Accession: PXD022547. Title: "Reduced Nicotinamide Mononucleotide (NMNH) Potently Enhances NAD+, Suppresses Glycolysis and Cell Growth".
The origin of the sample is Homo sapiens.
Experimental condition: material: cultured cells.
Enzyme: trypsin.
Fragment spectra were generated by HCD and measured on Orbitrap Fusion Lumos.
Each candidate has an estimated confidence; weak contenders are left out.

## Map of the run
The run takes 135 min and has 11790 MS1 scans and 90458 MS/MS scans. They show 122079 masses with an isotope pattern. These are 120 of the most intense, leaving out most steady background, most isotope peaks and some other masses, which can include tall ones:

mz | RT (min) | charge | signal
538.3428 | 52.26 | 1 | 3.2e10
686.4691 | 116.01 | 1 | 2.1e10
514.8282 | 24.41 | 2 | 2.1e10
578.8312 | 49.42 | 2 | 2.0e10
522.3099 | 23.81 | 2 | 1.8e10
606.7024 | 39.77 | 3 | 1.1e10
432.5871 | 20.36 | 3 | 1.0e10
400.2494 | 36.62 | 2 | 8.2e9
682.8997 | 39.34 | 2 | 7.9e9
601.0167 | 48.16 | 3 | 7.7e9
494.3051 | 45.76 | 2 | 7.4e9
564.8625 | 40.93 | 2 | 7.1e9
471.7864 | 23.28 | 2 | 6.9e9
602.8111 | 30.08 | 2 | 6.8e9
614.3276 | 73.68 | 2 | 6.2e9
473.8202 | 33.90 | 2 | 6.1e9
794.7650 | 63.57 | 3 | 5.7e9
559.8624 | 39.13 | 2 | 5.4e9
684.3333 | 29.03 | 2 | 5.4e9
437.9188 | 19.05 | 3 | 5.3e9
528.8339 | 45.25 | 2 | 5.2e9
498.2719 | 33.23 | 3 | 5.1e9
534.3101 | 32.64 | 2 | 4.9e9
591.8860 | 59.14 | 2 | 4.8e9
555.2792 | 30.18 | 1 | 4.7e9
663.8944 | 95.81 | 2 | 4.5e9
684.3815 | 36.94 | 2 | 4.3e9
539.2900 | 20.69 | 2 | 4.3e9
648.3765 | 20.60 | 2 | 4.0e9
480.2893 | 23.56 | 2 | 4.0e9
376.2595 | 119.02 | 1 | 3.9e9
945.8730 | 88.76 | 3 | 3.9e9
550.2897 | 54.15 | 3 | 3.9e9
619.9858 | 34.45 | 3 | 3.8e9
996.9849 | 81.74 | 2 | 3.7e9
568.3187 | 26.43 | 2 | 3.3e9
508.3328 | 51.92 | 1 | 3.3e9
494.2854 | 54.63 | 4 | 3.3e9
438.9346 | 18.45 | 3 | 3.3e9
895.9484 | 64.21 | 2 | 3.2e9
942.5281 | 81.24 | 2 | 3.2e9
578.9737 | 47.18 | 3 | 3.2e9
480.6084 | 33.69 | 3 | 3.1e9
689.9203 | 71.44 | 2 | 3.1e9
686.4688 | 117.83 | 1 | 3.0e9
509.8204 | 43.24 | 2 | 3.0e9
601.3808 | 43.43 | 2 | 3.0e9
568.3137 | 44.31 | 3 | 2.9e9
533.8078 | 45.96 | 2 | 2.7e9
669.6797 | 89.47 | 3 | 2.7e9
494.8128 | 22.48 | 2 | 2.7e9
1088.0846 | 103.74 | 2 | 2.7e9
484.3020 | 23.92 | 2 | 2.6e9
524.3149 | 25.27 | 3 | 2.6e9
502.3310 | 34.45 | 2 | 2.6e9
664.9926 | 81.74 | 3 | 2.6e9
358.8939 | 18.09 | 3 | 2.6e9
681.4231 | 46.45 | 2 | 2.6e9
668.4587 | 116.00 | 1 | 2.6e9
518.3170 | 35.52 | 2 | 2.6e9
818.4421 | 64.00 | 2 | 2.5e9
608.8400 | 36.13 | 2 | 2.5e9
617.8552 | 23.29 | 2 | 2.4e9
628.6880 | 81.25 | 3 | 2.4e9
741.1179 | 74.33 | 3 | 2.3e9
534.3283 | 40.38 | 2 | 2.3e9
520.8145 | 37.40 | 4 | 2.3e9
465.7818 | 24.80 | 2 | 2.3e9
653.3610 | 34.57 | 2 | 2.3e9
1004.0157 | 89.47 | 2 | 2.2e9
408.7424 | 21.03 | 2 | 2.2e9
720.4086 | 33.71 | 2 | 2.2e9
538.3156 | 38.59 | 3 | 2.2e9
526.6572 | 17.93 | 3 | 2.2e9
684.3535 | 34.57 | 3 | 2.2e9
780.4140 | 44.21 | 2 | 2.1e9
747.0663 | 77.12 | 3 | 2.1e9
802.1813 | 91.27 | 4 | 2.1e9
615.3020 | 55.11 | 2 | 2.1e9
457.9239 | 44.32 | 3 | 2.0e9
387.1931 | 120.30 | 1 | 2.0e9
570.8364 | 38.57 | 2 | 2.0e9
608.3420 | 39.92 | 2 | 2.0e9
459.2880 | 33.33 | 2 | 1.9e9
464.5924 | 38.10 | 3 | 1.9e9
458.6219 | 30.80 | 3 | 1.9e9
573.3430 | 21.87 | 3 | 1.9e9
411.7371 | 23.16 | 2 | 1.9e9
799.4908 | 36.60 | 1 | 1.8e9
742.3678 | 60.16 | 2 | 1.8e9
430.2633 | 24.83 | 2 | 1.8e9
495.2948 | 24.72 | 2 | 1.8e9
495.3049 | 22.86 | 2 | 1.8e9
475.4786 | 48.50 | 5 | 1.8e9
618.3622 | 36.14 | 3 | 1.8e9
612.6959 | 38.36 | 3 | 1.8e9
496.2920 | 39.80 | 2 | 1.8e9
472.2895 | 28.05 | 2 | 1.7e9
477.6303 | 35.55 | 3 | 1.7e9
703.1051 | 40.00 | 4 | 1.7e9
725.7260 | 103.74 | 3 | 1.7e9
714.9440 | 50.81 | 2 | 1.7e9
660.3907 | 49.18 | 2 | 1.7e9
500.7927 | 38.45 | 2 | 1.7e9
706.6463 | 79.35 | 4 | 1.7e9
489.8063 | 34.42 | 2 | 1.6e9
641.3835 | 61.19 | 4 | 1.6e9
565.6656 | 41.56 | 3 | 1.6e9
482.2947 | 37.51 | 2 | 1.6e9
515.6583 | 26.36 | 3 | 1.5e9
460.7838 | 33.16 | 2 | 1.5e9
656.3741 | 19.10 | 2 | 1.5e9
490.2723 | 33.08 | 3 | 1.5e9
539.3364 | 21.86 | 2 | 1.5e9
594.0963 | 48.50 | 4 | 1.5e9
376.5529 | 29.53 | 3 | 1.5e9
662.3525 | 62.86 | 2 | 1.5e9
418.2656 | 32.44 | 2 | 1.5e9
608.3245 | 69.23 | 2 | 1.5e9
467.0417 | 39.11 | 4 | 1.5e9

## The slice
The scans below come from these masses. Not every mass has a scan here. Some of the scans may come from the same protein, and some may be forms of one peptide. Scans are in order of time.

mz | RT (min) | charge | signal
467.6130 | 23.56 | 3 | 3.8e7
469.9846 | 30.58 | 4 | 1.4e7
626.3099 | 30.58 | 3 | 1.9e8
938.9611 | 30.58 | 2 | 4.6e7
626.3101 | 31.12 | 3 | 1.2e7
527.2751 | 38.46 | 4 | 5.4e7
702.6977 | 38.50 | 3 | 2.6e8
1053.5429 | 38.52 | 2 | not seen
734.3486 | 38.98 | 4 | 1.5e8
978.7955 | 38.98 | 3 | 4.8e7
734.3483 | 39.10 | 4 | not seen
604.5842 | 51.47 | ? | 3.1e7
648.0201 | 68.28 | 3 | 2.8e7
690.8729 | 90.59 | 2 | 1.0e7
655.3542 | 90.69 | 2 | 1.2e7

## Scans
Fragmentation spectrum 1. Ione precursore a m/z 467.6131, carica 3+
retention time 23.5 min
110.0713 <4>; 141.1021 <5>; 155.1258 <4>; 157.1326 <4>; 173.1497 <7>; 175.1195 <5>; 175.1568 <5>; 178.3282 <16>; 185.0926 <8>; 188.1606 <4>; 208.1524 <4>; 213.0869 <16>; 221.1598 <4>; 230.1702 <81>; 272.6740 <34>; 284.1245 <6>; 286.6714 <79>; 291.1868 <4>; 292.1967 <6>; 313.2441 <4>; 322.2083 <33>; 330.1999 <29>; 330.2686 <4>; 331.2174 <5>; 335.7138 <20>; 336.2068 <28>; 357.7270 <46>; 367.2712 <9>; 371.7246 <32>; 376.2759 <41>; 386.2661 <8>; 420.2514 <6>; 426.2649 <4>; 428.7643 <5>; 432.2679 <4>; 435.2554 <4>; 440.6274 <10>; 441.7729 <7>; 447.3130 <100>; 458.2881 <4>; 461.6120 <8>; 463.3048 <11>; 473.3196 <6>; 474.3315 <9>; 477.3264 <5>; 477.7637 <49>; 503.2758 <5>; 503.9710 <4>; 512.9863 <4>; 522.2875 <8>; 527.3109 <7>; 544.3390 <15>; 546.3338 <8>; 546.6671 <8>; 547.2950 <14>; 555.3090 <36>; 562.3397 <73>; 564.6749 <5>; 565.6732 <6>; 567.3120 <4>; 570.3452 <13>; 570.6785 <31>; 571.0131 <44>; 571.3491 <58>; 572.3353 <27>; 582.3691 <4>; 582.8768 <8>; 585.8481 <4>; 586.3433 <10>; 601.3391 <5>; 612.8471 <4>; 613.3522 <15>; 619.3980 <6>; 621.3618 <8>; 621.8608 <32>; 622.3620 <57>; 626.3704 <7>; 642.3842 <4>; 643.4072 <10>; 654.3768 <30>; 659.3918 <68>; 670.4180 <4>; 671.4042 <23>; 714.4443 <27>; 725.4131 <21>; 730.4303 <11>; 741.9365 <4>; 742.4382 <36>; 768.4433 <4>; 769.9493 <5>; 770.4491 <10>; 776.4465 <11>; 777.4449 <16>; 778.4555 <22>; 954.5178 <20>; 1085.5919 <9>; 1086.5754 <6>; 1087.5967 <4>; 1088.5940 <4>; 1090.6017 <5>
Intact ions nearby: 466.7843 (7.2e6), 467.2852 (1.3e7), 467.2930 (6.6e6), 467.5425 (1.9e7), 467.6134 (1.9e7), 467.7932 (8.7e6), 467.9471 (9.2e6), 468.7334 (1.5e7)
Best match: [TMT6plex]-RGEVAPDAK[TMT6plex]
Confidence: 0.99
From: Galectin-1 (LGALS1, P09382)
Explained peaks: y2 = 447.3130, intact tag = 230.1702, b3++ = 286.6714, y3 = 562.3397, y4 = 659.3918, b7++ = 477.7637, y1 = 376.2759, b3-NH3 = 555.3090, b5 = 742.4382, b5++ = 371.7246, b4-NH3 = 654.3768, y4++ = 330.1999, b4++ = 336.2068, a5 = 714.4443, b3 = 572.3353, b4 = 671.4042, b5-NH3 = 725.4131, b7 = 954.5178, internal PD = 213.0869, a3 = 544.3390, y5 = 730.4303, a4 = 643.4072, internal PD-CO = 185.0926, prec-H2O+++ = 461.6120, b6++ = 420.2514, internal APD = 284.1245, b2-NH3 = 426.2649

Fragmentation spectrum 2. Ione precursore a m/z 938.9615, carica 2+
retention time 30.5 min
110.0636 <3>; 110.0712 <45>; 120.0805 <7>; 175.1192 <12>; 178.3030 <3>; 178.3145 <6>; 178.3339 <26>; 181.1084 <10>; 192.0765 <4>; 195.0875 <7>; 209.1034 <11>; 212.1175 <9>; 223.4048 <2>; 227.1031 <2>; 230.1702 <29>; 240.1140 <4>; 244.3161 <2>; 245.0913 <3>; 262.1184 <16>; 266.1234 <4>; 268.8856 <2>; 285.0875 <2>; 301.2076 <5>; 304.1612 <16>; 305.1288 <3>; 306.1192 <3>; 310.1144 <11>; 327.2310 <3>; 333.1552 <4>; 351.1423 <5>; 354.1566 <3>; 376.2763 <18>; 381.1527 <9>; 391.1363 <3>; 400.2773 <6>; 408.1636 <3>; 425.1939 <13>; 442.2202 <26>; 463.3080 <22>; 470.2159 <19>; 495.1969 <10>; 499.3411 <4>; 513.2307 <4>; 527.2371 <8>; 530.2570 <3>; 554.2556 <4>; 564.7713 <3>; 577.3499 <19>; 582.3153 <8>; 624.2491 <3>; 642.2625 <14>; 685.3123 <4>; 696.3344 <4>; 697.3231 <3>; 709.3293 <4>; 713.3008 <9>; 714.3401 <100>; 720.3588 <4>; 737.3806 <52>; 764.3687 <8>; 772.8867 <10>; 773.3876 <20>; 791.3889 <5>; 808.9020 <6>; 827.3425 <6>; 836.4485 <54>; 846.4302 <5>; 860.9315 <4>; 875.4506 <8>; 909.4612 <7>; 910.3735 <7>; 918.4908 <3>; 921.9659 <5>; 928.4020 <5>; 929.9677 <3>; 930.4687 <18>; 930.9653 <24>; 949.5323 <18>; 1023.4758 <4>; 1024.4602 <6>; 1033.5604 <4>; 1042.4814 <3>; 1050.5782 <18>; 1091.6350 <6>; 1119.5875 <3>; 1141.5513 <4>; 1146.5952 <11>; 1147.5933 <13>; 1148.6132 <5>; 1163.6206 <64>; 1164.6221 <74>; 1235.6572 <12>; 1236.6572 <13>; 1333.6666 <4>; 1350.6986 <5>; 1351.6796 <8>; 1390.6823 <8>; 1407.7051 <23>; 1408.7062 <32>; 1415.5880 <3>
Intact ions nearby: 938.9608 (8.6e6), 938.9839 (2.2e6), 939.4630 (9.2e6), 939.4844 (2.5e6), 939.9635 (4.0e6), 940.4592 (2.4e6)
Best match: FNAHGDANTIVC[Carbamidomethyl]NSK[TMT6plex]
Confidence: 0.99
From: Galectin-1 (LGALS1, P09382)
Explained peaks: y8 = 1164.6221, y5 = 836.4485, y4 = 737.3806, H immonium = 110.0712, y11 iso1 = 1408.7062, intact tag = 230.1702, a4 = 442.2202, y11 = 1407.7051, y2 = 463.3080, b4 = 470.2159, y3 = 577.3499, y1 = 376.2763, y7 = 1050.5782, y6 = 949.5323, b2 = 262.1184, b6 = 642.2625, y9 iso1 = 1236.6572, y8-NH3 = 1147.5933, y9 = 1235.6572, internal AH = 209.1034, internal HGD = 310.1144, internal AH-CO = 181.1084, y12++ = 772.8867, b7 = 713.3008, internal AHGD = 381.1527, y12-NH3++ = 764.3687, b5 = 527.2371, y11-NH3 = 1390.6823, F immonium = 120.0805, b9-H2O = 910.3735, internal HG = 195.0875, b8 = 827.3425, y10 = 1350.6986, y7-NH3 = 1033.5604, b3 = 333.1552, y10-NH3 = 1333.6666, internal AHG = 266.1234, y4-NH3 = 720.3588, b2-NH3 = 245.0913, b6-H2O = 624.2491

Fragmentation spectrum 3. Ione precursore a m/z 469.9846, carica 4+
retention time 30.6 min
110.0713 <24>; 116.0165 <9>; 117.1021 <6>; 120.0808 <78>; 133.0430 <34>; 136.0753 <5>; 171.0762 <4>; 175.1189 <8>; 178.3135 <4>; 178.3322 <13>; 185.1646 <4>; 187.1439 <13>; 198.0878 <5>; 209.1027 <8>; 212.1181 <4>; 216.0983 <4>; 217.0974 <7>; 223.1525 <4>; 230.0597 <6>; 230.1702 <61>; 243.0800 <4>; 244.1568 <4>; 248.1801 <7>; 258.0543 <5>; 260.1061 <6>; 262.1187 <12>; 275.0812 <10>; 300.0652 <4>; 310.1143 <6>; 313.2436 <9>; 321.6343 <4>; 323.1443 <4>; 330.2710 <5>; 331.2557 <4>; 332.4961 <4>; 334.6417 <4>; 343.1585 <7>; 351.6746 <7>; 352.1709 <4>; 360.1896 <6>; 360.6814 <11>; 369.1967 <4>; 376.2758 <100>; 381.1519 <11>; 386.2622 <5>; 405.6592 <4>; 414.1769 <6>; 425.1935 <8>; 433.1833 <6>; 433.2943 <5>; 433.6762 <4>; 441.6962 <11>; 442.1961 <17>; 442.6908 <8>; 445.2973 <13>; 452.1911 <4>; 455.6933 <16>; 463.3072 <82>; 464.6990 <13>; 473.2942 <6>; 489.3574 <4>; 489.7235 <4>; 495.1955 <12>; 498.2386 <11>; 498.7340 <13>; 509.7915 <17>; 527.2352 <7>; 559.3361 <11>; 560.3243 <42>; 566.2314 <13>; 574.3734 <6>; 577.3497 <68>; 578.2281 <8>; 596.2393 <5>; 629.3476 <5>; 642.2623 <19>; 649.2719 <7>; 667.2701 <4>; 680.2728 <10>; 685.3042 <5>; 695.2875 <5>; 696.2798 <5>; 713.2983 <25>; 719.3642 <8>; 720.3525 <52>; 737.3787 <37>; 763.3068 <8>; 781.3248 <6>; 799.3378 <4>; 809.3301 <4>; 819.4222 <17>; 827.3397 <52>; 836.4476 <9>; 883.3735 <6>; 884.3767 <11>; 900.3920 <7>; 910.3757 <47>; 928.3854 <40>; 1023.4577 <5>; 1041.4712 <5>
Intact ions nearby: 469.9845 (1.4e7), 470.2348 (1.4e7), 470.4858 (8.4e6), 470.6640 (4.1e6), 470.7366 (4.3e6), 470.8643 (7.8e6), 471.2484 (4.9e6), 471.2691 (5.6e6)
Same neutral mass as scan 2, in a different charge state and at about the same time. Shared peaks include that scan's b6, b7, b8, y1, y2, y3, y4 and y5.
Best match: FNAHGDANTIVC[Carbamidomethyl]NSK[TMT6plex]
Confidence: 0.99
From: Galectin-1 (LGALS1, P09382)
Explained peaks: y1 = 376.2758, y2 = 463.3072, F immonium = 120.0808, y3 = 577.3497, intact tag = 230.1702, y4-NH3 = 720.3525, b8 = 827.3397, b9-H2O = 910.3757, y3-NH3 = 560.3243, b9 = 928.3854, y4 = 737.3787, C(cam) immonium = 133.0430, b7 = 713.2983, H immonium = 110.0713, b6 = 642.2623, y5-NH3 = 819.4222, b9-H2O++ = 455.6933, y2-H2O = 445.2973, b9++ = 464.6990, b2 = 262.1187, y4-NH3++ = 360.6814, internal AHGD = 381.1519, y3-H2O = 559.3361, internal C[Carbamidomethyl]N = 275.0812, y5 = 836.4476, y4-H2O = 719.3642, internal AH = 209.1027, a9 = 900.3920, b5 = 527.2352, internal HGD = 310.1143, b8++ = 414.1769, y4-H2O++ = 360.1896, internal VC[Carbamidomethyl] = 260.1061, b10-H2O = 1023.4577, a7 = 685.3042, b7-H2O = 695.2875, b7-NH3 = 696.2798, b10 = 1041.4712, internal NT-H2O = 198.0878, y4++ = 369.1967, b6++ = 321.6343, internal NAH = 323.1443, internal NT = 216.0983, b8-H2O = 809.3301, b8-NH3++ = 405.6592, y2-H2O++ = 223.1525

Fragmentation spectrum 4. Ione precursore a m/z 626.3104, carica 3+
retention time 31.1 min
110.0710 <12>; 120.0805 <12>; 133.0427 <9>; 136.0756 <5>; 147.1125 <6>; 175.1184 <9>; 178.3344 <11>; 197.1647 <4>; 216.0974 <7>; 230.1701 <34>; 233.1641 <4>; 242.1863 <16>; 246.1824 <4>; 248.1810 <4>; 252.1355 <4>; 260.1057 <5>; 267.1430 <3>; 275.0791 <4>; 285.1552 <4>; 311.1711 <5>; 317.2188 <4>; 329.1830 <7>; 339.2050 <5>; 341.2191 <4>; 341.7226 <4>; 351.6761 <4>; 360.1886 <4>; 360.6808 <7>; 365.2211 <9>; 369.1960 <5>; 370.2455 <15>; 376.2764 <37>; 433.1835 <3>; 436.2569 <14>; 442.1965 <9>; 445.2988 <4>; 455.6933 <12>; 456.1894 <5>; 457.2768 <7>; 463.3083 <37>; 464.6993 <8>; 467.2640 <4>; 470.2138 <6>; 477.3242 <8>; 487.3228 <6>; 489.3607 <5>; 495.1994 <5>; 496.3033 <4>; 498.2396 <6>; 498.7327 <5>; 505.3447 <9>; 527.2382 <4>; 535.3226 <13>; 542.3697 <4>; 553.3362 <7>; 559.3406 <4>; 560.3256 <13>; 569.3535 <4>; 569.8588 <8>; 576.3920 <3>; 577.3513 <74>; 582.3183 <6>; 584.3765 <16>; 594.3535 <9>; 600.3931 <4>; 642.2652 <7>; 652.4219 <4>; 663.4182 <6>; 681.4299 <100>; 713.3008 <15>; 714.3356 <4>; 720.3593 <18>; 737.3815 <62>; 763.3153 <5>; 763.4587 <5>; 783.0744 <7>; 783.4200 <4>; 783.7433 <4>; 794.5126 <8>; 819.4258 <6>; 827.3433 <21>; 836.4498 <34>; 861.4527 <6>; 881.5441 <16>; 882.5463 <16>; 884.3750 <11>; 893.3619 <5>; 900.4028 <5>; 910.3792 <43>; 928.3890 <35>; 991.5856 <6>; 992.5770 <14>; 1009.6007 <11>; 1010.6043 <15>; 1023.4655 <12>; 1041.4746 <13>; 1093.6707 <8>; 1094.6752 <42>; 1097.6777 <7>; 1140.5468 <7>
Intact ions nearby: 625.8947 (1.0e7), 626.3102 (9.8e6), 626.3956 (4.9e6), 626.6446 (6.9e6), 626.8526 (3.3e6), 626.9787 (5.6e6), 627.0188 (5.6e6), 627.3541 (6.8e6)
The same neutral mass as scan 3, in a different charge state. Shared peaks include that scan's b9++, b10, y1, y2, y3, y4, y4++ and y5.
Best match: FNAHGDANTIVC[Carbamidomethyl]NSK[TMT6plex]
Confidence: 0.99
From: Galectin-1 (LGALS1, P09382)
Explained peaks: y3 = 577.3513, y4 = 737.3815, b9-H2O = 910.3792, y2 = 463.3083, y1 = 376.2764, b9 = 928.3890, y5 = 836.4498, intact tag = 230.1701, b8 = 827.3433, y4-NH3 = 720.3593, b7 = 713.3008, y3-NH3 = 560.3256, b10 = 1041.4746, b9-H2O++ = 455.6933, F immonium = 120.0805, H immonium = 110.0710, b10-H2O = 1023.4655, C(cam) immonium = 133.0427, b9++ = 464.6993, internal NTI = 329.1830, b6 = 642.2652, b11 = 1140.5468, y4-NH3++ = 360.6808, internal NT = 216.0974, b4 = 470.2138, y5-NH3 = 819.4258, internal NTI-H2O = 311.1711, a9 = 900.4028, b9-NH3++ = 456.1894, y4++ = 369.1960, internal VC[Carbamidomethyl] = 260.1057, y3-H2O = 559.3406, internal C[Carbamidomethyl]N = 275.0791, b5 = 527.2382, y2-H2O = 445.2988, y4-H2O++ = 360.1886

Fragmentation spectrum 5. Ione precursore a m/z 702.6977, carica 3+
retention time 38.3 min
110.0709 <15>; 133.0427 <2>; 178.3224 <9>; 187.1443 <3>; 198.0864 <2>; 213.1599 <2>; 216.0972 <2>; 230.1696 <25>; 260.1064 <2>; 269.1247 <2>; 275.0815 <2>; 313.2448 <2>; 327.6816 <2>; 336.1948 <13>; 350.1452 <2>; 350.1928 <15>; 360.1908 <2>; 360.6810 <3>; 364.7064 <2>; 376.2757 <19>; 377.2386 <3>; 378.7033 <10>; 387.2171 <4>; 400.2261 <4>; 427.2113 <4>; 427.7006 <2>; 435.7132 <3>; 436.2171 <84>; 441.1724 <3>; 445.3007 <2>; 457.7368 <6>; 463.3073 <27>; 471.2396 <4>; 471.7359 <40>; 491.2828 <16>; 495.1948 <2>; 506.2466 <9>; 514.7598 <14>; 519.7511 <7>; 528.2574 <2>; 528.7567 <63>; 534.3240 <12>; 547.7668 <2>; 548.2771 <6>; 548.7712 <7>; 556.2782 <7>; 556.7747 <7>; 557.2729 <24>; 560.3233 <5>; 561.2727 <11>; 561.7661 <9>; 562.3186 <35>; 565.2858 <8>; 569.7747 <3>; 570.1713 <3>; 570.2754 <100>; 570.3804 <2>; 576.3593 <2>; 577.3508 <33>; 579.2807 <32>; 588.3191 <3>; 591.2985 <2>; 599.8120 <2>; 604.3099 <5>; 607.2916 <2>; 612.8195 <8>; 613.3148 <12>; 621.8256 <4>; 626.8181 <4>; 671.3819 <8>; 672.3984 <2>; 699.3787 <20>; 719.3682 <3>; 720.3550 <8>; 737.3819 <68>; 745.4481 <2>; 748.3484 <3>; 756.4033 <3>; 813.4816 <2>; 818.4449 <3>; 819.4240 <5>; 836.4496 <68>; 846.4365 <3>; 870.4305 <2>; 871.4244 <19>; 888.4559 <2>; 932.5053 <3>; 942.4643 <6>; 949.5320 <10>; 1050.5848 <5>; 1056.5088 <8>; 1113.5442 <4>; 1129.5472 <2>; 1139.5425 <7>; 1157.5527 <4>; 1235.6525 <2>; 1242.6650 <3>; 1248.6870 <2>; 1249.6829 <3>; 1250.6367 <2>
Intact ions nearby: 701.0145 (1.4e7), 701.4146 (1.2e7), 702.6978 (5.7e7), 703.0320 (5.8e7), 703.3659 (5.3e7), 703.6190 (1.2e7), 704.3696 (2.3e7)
Compared with scan 4, this peptide measures about 229.16 Da heavier. Shared peaks include scan 4's y1, y2, y3, y4 and y5. Moved by the same mass: scan 4's b4 to 699.3787, b5 to 756.4033, b6 to 871.4244, b7 to 942.4643, b8 to 1056.5088.
Best match: [TMT6plex]-FNAHGDANTIVC[Carbamidomethyl]NSK[TMT6plex]
Confidence: 0.99
From: Galectin-1 (LGALS1, P09382)
Explained peaks: b9-H2O++ = 570.2754, b6++ = 436.2171, y4 = 737.3819, y5 = 836.4496, b8++ = 528.7567, b7++ = 471.7359, b3 = 562.3186, y3 = 577.3508, b9++ = 579.2807, y2 = 463.3073, intact tag = 230.1696, b4 = 699.3787, y1 = 376.2757, b6 = 871.4244, b2 = 491.2828, b4++ = 350.1928, H immonium = 110.0709, a3 = 534.3240, b5++ = 378.7033, y6 = 949.5320, y4-NH3 = 720.3550, a4 = 671.3819, b8 = 1056.5088, b8-H2O++ = 519.7511, b9-H2O = 1139.5425, b7 = 942.4643, y7 = 1050.5848, y3-NH3 = 560.3233, y5-NH3 = 819.4240, b10-H2O++ = 626.8181, b6-H2O++ = 427.2113, b9 = 1157.5527, y4-NH3++ = 360.6810, b5 = 756.4033, y5-H2O = 818.4449, y4-H2O = 719.3682, b1 = 377.2386, y6-NH3 = 932.5053, y4-H2O++ = 360.1908, y2-H2O = 445.3007, C(cam) immonium = 133.0427, internal NT-H2O = 198.0864, internal VC[Carbamidomethyl] = 260.1064, internal NT = 216.0972, internal C[Carbamidomethyl]N = 275.0815, b6-NH3++ = 427.7006, internal IV = 213.1599, y9 = 1235.6525

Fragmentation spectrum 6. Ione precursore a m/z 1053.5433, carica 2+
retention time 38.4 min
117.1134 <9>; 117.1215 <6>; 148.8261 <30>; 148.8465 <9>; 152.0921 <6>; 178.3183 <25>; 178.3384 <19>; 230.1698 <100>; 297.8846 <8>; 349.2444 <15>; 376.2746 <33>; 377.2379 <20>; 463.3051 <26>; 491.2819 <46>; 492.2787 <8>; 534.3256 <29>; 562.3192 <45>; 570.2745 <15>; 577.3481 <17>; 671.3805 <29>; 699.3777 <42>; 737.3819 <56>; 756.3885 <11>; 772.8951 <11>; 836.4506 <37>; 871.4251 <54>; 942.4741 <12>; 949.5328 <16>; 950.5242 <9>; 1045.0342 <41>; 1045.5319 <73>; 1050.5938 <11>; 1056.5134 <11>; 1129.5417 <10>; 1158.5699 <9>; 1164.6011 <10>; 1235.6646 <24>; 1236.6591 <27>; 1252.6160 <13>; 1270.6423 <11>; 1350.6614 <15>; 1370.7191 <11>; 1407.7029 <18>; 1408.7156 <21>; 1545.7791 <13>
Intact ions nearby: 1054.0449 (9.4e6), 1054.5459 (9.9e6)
Same neutral mass as scan 5, in a different charge state and at about the same time. The peaks in common include that scan's y1, y2, y3, y4, y5, y6, y7 and y9.
Best match: [TMT6plex]-FNAHGDANTIVC[Carbamidomethyl]NSK[TMT6plex]
Confidence: 0.99
From: Galectin-1 (LGALS1, P09382)
Explained peaks: intact tag = 230.1698, prec-NH3++ iso1 = 1045.5319, y4 = 737.3819, b6 = 871.4251, b2 = 491.2819, b3 = 562.3192, b4 = 699.3777, prec-NH3++ = 1045.0342, y5 = 836.4506, y1 = 376.2746, a4 = 671.3805, a3 = 534.3256, y9 iso1 = 1236.6591, y2 = 463.3051, y9 = 1235.6646, y11 iso1 = 1408.7156, b1 = 377.2379, y11 = 1407.7029, y3 = 577.3481, y6 = 949.5328, b9-H2O++ = 570.2745, a1 = 349.2444, b10-H2O = 1252.6160, b7 = 942.4741, y12++ = 772.8951, b10 = 1270.6423, b5 = 756.3885, y7 = 1050.5938, b8 = 1056.5134

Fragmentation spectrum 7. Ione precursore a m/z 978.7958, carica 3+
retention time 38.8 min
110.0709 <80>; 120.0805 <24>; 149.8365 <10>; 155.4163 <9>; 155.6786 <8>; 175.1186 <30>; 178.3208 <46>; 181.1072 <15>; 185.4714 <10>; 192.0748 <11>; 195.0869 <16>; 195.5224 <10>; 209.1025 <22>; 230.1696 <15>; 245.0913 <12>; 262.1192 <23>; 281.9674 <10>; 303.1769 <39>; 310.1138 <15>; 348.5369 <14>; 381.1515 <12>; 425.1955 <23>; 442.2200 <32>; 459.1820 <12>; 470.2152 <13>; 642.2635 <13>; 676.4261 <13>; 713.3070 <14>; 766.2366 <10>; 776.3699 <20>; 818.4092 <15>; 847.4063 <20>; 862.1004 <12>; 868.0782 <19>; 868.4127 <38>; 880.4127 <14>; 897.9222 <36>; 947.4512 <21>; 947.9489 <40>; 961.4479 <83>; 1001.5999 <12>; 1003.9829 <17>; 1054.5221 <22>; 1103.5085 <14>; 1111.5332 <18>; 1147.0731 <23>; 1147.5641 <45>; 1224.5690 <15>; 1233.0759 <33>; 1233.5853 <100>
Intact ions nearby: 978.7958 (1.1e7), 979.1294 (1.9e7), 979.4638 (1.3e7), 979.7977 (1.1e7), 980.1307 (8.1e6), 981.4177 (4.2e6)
Relative to scan 4, this peptide measures about 1057.46 Da heavier. Recurring here: scan 4's b4, b6 and b7. Shifted by that mass, divided by the ion's charge: scan 4's y4++ to 897.9222 (y14++ here).
Best match: FNAHGDANTIVC[Carbamidomethyl]NSK[TMT6plex]DGGAWGTEQR
Confidence: 0.99
From: Galectin-1 (LGALS1, P09382)
Explained peaks: y9 = 961.4479, H immonium = 110.0709, y15++ iso1 = 947.9489, y2 = 303.1769, y22+++ iso1 = 868.4127, y14++ = 897.9222, y21++ = 1233.0759, a4 = 442.2200, y1 = 175.1186, F immonium = 120.0805, b2 = 262.1192, y19++ = 1147.0731, y17++ = 1054.5221, internal AH = 209.1025, y15++ = 947.4512, y7 = 847.4063, y6 = 776.3699, y22+++ = 868.0782, y18++ = 1111.5332, y16++ = 1003.9829, internal HG = 195.0869, internal HGD = 310.1138, internal AH-CO = 181.1072, intact tag = 230.1696, y21-NH3++ = 1224.5690, b7 = 713.3070, b4 = 470.2152, b6 = 642.2635, b2-NH3 = 245.0913, internal AHGD = 381.1515

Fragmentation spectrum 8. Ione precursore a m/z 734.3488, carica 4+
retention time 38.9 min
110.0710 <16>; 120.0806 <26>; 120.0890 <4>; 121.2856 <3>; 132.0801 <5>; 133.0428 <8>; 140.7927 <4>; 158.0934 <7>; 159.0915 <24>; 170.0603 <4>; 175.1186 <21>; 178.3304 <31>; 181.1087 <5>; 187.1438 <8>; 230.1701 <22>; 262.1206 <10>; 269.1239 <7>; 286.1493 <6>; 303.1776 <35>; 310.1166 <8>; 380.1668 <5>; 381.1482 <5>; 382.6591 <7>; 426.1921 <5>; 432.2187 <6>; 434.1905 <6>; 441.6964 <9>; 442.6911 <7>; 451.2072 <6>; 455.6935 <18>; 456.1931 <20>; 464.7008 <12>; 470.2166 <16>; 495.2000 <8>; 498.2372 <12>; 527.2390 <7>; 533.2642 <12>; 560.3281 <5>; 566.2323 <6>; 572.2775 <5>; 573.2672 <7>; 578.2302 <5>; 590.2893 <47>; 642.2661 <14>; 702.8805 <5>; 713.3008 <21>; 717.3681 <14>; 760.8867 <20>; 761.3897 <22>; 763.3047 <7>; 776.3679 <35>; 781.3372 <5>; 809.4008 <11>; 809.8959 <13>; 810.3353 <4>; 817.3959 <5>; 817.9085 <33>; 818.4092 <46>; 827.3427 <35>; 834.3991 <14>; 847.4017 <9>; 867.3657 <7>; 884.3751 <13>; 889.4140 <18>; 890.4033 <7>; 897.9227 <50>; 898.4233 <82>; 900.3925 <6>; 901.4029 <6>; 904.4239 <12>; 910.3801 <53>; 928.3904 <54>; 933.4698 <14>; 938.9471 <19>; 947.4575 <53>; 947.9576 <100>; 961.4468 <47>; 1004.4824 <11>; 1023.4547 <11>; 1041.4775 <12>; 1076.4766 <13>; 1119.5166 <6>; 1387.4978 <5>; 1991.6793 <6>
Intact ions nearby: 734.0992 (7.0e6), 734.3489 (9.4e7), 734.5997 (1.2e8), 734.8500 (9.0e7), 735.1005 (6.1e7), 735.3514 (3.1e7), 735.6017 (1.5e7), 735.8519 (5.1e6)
Same neutral mass as scan 7, at another charge and at about the same time. Shared peaks include scan 7's b7, y1, y2, y6, y7, y9, y14++ and y15++.
Best match: FNAHGDANTIVC[Carbamidomethyl]NSK[TMT6plex]DGGAWGTEQR
Confidence: 0.99
From: Galectin-1 (LGALS1, P09382)
Explained peaks: y15++ iso1 = 947.9576, y14++ iso1 = 898.4233, b9 = 928.3904, b9-H2O = 910.3801, y15++ = 947.4575, y14++ = 897.9227, y9 = 961.4468, y5 = 590.2893, y13++ iso1 = 818.4092, y2 = 303.1776, y6 = 776.3679, b8 = 827.3427, y13++ = 817.9085, F immonium = 120.0806, W immonium = 159.0915, y12++ iso1 = 761.3897, intact tag = 230.1701, y1 = 175.1186, b7 = 713.3008, b9-H2O++ iso1 = 456.1931, y12++ = 760.8867, y15-NH3++ = 938.9471, b9-H2O++ = 455.6935, y14-NH3++ = 889.4140, b4 = 470.2166, H immonium = 110.0710, y11++ = 717.3681, b6 = 642.2661, y10 = 1076.4766, y13-NH3++ iso1 = 809.8959, b10 = 1041.4775, y8 = 904.4239, b9++ = 464.7008, y4 = 533.2642, y13-NH3++ = 809.4008, b10-H2O = 1023.4547, b2 = 262.1206, y7 = 847.4017, C(cam) immonium = 133.0428, internal HGD = 310.1166, y5-NH3 = 573.2672, b5 = 527.2390, y1-NH3 = 158.0934, y3 = 432.2187, a9 iso1 = 901.4029, y2-NH3 = 286.1493, a9 = 900.3925, internal NAHG = 380.1668, internal SK[TMT6plex]D = 560.3281, y5-H2O = 572.2775

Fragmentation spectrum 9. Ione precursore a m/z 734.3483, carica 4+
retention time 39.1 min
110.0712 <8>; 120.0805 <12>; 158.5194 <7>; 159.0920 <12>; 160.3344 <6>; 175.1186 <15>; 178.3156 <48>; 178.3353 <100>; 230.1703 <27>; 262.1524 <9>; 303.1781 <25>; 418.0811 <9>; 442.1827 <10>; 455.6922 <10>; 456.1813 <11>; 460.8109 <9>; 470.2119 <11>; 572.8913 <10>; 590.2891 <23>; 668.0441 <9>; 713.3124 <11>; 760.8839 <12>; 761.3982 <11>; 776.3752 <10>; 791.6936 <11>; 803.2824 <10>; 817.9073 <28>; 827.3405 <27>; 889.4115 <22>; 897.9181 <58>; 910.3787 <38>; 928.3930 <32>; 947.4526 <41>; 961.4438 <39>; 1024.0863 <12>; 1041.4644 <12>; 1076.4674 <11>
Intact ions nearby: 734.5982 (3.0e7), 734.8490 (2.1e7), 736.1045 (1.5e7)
Same neutral mass as scan 7, at another charge and at about the same time. Recurring here: scan 7's b4, y1, y2, y6, y9, y14++ and y15++.
Best match: FNAHGDANTIVC[Carbamidomethyl]NSK[TMT6plex]DGGAWGTEQR
Confidence: 0.99
From: Galectin-1 (LGALS1, P09382)
Explained peaks: y14++ = 897.9181, y15++ = 947.4526, y9 = 961.4438, b9-H2O = 910.3787, b9 = 928.3930, y13++ = 817.9073, intact tag = 230.1703, b8 = 827.3405, y2 = 303.1781, y5 = 590.2891, y14-NH3++ = 889.4115, y1 = 175.1186, b10 = 1041.4644, F immonium = 120.0805, y12++ = 760.8839, W immonium = 159.0920, b4 = 470.2119, y10 = 1076.4674, b9-NH3++ = 456.1813, y6 = 776.3752, b9-H2O++ = 455.6922, H immonium = 110.0712

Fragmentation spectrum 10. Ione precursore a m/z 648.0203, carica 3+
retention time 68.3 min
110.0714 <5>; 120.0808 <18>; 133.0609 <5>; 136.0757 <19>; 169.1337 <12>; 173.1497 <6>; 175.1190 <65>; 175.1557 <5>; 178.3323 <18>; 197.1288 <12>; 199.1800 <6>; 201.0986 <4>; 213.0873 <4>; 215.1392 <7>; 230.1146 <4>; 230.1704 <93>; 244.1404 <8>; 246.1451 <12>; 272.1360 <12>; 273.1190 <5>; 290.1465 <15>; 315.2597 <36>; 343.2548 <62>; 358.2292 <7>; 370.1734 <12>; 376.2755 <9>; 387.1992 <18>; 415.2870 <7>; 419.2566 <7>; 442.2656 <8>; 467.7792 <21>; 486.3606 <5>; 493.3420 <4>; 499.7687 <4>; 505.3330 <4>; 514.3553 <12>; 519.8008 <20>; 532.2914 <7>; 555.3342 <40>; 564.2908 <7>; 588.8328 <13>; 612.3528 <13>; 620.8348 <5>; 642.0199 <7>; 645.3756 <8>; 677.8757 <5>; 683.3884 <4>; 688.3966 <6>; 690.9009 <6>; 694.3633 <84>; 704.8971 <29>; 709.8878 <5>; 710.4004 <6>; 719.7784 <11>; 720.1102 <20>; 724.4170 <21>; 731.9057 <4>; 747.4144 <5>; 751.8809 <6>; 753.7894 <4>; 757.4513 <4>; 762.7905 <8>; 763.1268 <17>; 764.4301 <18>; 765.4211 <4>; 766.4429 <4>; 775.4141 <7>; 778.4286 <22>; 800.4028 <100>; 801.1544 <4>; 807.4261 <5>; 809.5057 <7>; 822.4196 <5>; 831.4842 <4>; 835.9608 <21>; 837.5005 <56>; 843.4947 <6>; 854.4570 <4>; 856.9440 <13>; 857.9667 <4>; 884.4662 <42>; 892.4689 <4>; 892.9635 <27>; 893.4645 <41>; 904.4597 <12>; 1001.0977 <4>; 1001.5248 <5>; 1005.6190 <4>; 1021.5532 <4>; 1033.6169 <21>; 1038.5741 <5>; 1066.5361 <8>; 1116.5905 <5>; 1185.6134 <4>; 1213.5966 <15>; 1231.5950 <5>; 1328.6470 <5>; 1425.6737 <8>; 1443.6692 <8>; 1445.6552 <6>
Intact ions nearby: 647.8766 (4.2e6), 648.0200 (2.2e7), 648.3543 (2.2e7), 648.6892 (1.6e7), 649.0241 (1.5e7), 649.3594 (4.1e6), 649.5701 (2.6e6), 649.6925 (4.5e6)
Best match: [TMT6plex]-LPDGYEFK[TMT6plex]FPN[Deamidated]R
Confidence: 0.99
From: Galectin-1 (LGALS1, P09382)
Explained peaks: y11++ = 800.4028, intact tag = 230.1704, y9++ = 694.3633, y1 = 175.1190, b1 = 343.2548, b11++ = 884.4662, b3 = 555.3342, a1 = 315.2597, b8++ = 704.8971, b9++ = 778.4286, y6++ = 519.8008, Y immonium = 136.0757, F immonium = 120.0808, y3 = 387.1992, y2 = 290.1465, b4 = 612.3528, y2-H2O = 272.1360, y3-NH3 = 370.1734, b6 = 904.4597, b5 = 775.4141, prec-H2O+++ = 642.0199, y10++ = 751.8809, y2-NH3 = 273.1190, internal FK[TMT6plex] = 505.3330, internal PD = 213.0873, y6-NH3 = 1021.5532

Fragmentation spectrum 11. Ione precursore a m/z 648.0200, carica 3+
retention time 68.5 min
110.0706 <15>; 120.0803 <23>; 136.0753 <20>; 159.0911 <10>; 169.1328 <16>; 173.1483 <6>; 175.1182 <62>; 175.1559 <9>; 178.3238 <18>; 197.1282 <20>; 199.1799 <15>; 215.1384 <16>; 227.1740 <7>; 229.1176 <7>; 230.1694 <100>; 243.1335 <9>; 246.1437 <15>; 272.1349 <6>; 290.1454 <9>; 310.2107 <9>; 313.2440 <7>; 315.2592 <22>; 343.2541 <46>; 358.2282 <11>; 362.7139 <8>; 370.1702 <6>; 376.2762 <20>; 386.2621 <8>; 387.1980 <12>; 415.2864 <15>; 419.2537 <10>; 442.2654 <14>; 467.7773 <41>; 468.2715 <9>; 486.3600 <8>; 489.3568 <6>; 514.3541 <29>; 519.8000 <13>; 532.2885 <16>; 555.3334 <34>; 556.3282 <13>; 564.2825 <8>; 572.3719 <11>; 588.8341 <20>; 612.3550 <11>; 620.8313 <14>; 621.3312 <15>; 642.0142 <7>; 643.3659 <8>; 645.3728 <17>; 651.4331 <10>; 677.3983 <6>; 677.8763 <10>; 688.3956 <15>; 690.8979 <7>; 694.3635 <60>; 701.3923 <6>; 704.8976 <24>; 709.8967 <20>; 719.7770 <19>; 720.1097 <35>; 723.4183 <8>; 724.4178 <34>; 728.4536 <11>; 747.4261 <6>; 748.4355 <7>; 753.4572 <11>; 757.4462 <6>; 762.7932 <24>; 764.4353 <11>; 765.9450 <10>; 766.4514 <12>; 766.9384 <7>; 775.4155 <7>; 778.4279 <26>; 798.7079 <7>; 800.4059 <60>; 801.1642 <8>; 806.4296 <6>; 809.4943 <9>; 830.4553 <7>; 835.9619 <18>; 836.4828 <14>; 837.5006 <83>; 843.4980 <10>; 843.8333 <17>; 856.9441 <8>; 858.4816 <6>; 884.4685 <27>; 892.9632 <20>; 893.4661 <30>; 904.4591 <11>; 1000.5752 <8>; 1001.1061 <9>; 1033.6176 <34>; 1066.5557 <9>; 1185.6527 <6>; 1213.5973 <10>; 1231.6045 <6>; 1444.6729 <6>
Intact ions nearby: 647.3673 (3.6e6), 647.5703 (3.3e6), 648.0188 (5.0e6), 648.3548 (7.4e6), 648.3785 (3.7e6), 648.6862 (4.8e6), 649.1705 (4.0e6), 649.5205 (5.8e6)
The same precursor as scan 10 and at about the same time. Recurring here: scan 10's b9++, b11++, y1, y2, y3, y6++, y9++ and y11++.
Best match: [TMT6plex]-LPDGYEFK[TMT6plex]FPN[Deamidated]R
Confidence: 0.98
From: Galectin-1 (LGALS1, P09382)
Explained peaks: intact tag = 230.1694, y1 = 175.1182, y9++ = 694.3635, y11++ = 800.4059, b1 = 343.2541, b3 = 555.3334, b11++ = 884.4685, b9++ = 778.4279, b8++ = 704.8976, F immonium = 120.0803, a1 = 315.2592, Y immonium = 136.0753, y6++ = 519.8000, y3 = 387.1980, b6 = 904.4591, b4 = 612.3550, y2 = 290.1454, prec-H2O+++ = 642.0142, b5 = 775.4155, a5 = 747.4261, y2-H2O = 272.1349, y3-NH3 = 370.1702

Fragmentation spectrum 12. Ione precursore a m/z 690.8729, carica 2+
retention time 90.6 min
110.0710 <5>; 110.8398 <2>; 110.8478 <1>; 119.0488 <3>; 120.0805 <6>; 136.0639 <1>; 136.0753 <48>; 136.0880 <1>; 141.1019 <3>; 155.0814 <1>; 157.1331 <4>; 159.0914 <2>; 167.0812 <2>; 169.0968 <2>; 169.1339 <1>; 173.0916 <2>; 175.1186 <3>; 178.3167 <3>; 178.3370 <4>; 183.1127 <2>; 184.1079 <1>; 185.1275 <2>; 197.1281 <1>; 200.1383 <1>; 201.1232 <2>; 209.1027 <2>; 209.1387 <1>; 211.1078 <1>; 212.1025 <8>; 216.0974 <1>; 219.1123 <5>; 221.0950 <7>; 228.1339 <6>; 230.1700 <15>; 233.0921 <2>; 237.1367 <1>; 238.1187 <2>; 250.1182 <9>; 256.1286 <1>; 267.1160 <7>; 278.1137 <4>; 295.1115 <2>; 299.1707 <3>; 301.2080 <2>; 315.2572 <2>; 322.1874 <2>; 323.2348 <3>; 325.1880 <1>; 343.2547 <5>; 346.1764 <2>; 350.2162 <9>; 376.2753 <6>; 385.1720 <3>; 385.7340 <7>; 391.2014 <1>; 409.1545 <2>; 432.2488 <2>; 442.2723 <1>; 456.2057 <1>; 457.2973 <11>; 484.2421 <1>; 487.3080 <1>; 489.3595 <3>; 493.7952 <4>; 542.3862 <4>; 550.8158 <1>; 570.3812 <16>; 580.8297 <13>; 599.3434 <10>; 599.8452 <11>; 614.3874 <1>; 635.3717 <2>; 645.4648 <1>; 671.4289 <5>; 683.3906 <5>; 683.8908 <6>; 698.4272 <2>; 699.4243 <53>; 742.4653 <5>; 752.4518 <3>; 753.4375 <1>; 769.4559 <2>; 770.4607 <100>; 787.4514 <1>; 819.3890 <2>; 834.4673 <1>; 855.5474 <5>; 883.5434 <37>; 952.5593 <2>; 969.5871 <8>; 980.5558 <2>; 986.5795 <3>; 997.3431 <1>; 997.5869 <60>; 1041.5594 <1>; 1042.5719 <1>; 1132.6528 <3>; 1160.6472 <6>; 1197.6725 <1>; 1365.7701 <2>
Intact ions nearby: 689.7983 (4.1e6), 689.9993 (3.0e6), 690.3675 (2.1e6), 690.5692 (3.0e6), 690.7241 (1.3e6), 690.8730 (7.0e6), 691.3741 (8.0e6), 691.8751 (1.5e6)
Best match: [TMT6plex]-LNLEAINYMA
Confidence: 0.99
From: Galectin-1 (LGALS1, P09382)
Explained peaks: b5 = 770.4607, b7 = 997.5869, b4 = 699.4243, Y immonium = 136.0753, b6 = 883.5434, b3 = 570.3812, intact tag = 230.1700, b2 = 457.2973, internal NY-CO = 250.1182, a7 = 969.5871, internal YM-CO = 267.1160, y2 = 221.0950, internal NL = 228.1339, b8 = 1160.6472, a5 = 742.4653, b1 = 343.2547, a6 = 855.5474, a4 = 671.4289, a3 = 542.3862, internal AI-CO = 157.1331, internal NY = 278.1137, a8 = 1132.6528, internal AIN = 299.1707, b5-H2O = 752.4518, b7-NH3 = 980.5558, internal NYM = 409.1545, internal YM = 295.1115, a1 = 315.2572, internal AI = 185.1275, b5-NH3 = 753.4375, internal NL-CO = 200.1383

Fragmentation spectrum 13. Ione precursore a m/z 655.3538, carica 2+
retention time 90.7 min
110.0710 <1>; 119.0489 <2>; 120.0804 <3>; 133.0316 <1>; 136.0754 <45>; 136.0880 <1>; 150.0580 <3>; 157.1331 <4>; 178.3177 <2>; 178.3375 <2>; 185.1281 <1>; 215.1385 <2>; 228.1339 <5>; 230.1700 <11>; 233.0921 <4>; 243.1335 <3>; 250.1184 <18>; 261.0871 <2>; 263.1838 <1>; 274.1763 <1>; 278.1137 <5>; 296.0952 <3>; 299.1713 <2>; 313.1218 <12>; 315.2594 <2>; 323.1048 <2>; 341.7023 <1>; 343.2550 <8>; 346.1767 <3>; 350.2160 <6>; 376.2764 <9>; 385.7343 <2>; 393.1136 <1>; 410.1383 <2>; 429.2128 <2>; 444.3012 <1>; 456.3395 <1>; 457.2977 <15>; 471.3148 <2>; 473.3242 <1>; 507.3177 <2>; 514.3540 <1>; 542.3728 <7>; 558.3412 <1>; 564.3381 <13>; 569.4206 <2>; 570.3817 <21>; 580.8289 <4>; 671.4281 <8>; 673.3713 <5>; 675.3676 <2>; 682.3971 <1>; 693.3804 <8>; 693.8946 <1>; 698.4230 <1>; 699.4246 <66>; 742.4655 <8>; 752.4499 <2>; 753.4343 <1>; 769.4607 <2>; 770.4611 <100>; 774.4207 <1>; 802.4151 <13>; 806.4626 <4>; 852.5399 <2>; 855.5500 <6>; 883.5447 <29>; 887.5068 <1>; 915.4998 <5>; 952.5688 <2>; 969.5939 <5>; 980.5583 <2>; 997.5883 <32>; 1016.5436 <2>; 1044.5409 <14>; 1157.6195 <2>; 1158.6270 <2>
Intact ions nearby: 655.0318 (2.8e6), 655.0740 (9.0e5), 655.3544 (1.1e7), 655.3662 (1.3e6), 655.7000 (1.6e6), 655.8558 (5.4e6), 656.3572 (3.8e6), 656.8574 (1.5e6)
Against scan 12, the neutral mass is about 71.04 Da lighter. The peaks in common include scan 12's b1, b2, b3, b4, b5, b6 and b7. Shifted by that mass: scan 12's y2 to 150.0580 (y1 here).
Best match: [TMT6plex]-LNLEAINYM
Confidence: 0.99
From: Galectin-1 (LGALS1, P09382)
Explained peaks: b5 = 770.4611, b4 = 699.4246, Y immonium = 136.0754, b7 = 997.5883, b6 = 883.5447, b3 = 570.3817, internal NY-CO = 250.1184, b2 = 457.2977, y2 = 313.1218, intact tag = 230.1700, a5 = 742.4655, a4 = 671.4281, b1 = 343.2550, a6 = 855.5500, internal NL = 228.1339, internal NY = 278.1137, a7 = 969.5939, internal AI-CO = 157.1331, y1 = 150.0580, internal LE = 243.1335, a1 = 315.2594, b5-H2O = 752.4499, b7-NH3 = 980.5583, y3-NH3 = 410.1383, internal LE-CO = 215.1385, internal AIN = 299.1713, b4-NH3 = 682.3971, b5-NH3 = 753.4343, internal AI = 185.1281

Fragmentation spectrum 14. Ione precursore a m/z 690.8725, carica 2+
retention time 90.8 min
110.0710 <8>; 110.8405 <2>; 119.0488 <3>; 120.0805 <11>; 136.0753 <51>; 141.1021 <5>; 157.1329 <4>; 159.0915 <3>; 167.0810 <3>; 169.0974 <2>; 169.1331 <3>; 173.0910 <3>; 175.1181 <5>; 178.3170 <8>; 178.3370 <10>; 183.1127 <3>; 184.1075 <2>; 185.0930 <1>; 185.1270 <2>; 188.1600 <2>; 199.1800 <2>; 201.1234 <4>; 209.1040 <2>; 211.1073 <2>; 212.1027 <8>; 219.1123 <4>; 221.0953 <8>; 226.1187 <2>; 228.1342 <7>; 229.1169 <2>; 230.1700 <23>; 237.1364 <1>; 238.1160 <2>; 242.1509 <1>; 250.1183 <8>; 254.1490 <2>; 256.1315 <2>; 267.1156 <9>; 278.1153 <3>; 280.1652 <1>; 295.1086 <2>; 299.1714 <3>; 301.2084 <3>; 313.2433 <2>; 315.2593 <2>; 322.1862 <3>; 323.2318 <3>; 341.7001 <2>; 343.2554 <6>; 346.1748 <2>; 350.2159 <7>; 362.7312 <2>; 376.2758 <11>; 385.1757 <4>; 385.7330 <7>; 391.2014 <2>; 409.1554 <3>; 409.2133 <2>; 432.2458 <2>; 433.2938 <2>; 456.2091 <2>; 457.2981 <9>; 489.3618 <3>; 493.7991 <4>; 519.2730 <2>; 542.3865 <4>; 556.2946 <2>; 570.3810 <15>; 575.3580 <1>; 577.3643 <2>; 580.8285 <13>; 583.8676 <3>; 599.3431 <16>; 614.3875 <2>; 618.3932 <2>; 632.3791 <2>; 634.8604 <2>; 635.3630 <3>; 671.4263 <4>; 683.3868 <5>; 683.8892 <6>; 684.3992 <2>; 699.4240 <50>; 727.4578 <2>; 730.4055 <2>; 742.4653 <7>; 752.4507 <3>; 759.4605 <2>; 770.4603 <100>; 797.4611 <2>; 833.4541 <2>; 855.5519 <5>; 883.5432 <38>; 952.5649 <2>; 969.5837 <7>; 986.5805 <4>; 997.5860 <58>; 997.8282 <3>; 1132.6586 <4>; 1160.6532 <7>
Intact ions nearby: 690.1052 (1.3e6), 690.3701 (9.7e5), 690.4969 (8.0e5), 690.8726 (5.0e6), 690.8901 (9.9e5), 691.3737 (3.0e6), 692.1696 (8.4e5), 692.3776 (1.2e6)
Same precursor as scan 12 and at about the same time. Recurring here: scan 12's b2, b3, b4, b5, b6, b7, b8 and y2.
Best match: [TMT6plex]-LNLEAINYMA
Confidence: 0.99
From: Galectin-1 (LGALS1, P09382)
Explained peaks: b5 = 770.4603, b7 = 997.5860, Y immonium = 136.0753, b4 = 699.4240, b6 = 883.5432, intact tag = 230.1700, b3 = 570.3810, internal YM-CO = 267.1156, b2 = 457.2981, internal NY-CO = 250.1183, y2 = 221.0953, b8 = 1160.6532, internal NL = 228.1342, a5 = 742.4653, b1 = 343.2554, a6 = 855.5519, a3 = 542.3865, a4 = 671.4263, internal AI-CO = 157.1329, a8 = 1132.6586, b5-H2O = 752.4507, internal NY = 278.1153, internal NYM = 409.1554, internal AIN = 299.1714, a1 = 315.2593, internal AI = 185.1270, internal YM = 295.1086

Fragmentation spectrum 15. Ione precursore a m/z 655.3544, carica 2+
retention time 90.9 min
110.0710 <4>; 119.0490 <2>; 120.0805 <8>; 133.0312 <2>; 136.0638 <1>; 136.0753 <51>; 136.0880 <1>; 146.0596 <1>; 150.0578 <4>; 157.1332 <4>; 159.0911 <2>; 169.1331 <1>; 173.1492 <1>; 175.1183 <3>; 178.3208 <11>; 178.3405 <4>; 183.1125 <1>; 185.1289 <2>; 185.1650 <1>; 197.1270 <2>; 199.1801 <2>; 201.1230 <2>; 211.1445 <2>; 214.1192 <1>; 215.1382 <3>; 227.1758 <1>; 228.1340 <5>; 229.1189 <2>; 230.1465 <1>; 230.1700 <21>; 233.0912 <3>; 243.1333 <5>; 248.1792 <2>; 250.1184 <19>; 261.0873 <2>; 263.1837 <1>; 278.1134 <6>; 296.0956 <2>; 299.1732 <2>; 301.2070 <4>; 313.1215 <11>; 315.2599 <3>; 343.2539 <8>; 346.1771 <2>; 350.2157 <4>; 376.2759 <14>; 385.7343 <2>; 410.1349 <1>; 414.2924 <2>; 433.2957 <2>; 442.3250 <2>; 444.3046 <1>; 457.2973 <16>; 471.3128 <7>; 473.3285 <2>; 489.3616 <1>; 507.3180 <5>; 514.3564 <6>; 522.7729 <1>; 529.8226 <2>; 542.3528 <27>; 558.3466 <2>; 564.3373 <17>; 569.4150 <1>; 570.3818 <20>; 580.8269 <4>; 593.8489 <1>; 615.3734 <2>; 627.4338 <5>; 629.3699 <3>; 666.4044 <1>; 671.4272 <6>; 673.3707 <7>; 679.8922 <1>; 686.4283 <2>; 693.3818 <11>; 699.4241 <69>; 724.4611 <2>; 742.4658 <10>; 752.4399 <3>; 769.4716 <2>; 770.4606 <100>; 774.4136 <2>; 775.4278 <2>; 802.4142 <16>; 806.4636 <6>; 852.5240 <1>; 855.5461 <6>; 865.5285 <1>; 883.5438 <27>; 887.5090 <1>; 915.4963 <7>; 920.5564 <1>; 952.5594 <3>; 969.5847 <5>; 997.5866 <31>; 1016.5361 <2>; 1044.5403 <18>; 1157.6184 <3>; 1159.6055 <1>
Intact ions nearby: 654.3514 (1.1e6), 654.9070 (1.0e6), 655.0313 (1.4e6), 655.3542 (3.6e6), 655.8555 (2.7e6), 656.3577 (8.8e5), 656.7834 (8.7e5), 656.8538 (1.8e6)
The same precursor as scan 13 and at about the same time. The peaks in common include that scan's b2, b3, b4, b5, b6, b7, y1 and y2.
Best match: [TMT6plex]-LNLEAINYM
Confidence: 0.99
From: Galectin-1 (LGALS1, P09382)
Explained peaks: b5 = 770.4606, b4 = 699.4241, Y immonium = 136.0753, b7 = 997.5866, b6 = 883.5438, intact tag = 230.1700, b3 = 570.3818, internal NY-CO = 250.1184, b2 = 457.2973, y2 = 313.1215, a5 = 742.4658, b1 = 343.2539, a4 = 671.4272, a6 = 855.5461, internal NY = 278.1134, internal NL = 228.1340, internal LE = 243.1333, internal AI-CO = 157.1332, y1 = 150.0578, a1 = 315.2599, internal LE-CO = 215.1382, internal AIN = 299.1732, internal AI = 185.1289, y3-NH3 = 410.1349, b6-H2O = 865.5285

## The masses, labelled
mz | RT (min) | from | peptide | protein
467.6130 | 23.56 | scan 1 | [TMT6plex]-RGEVAPDAK[TMT6plex] | LGALS1
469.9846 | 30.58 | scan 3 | FNAHGDANTIVC[Carbamidomethyl]NSK[TMT6plex] | LGALS1
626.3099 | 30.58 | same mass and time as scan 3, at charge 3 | FNAHGDANTIVC[Carbamidomethyl]NSK[TMT6plex] | LGALS1
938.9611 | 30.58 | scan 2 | FNAHGDANTIVC[Carbamidomethyl]NSK[TMT6plex] | LGALS1
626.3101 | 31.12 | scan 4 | FNAHGDANTIVC[Carbamidomethyl]NSK[TMT6plex] | LGALS1
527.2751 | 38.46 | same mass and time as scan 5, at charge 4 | [TMT6plex]-FNAHGDANTIVC[Carbamidomethyl]NSK[TMT6plex] | LGALS1
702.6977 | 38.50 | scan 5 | [TMT6plex]-FNAHGDANTIVC[Carbamidomethyl]NSK[TMT6plex] | LGALS1
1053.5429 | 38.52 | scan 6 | [TMT6plex]-FNAHGDANTIVC[Carbamidomethyl]NSK[TMT6plex] | LGALS1
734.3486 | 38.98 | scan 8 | FNAHGDANTIVC[Carbamidomethyl]NSK[TMT6plex]DGGAWGTEQR | LGALS1
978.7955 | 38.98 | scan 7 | FNAHGDANTIVC[Carbamidomethyl]NSK[TMT6plex]DGGAWGTEQR | LGALS1
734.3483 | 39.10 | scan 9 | FNAHGDANTIVC[Carbamidomethyl]NSK[TMT6plex]DGGAWGTEQR | LGALS1
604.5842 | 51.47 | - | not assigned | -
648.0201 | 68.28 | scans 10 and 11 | [TMT6plex]-LPDGYEFK[TMT6plex]FPN[Deamidated]R | LGALS1
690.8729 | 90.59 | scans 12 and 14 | [TMT6plex]-LNLEAINYMA | LGALS1
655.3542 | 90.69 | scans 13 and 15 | [TMT6plex]-LNLEAINYM | LGALS1

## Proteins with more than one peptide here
- Scans 1, 2, 3, 4, 5, 6, 7, 8, 9, 10, 11, 12, 13, 14 and 15: 6 peptides of Galectin-1 (LGALS1, P09382). These scans cover residues 21-29, 50-74 and 101-122 of its 135 residues.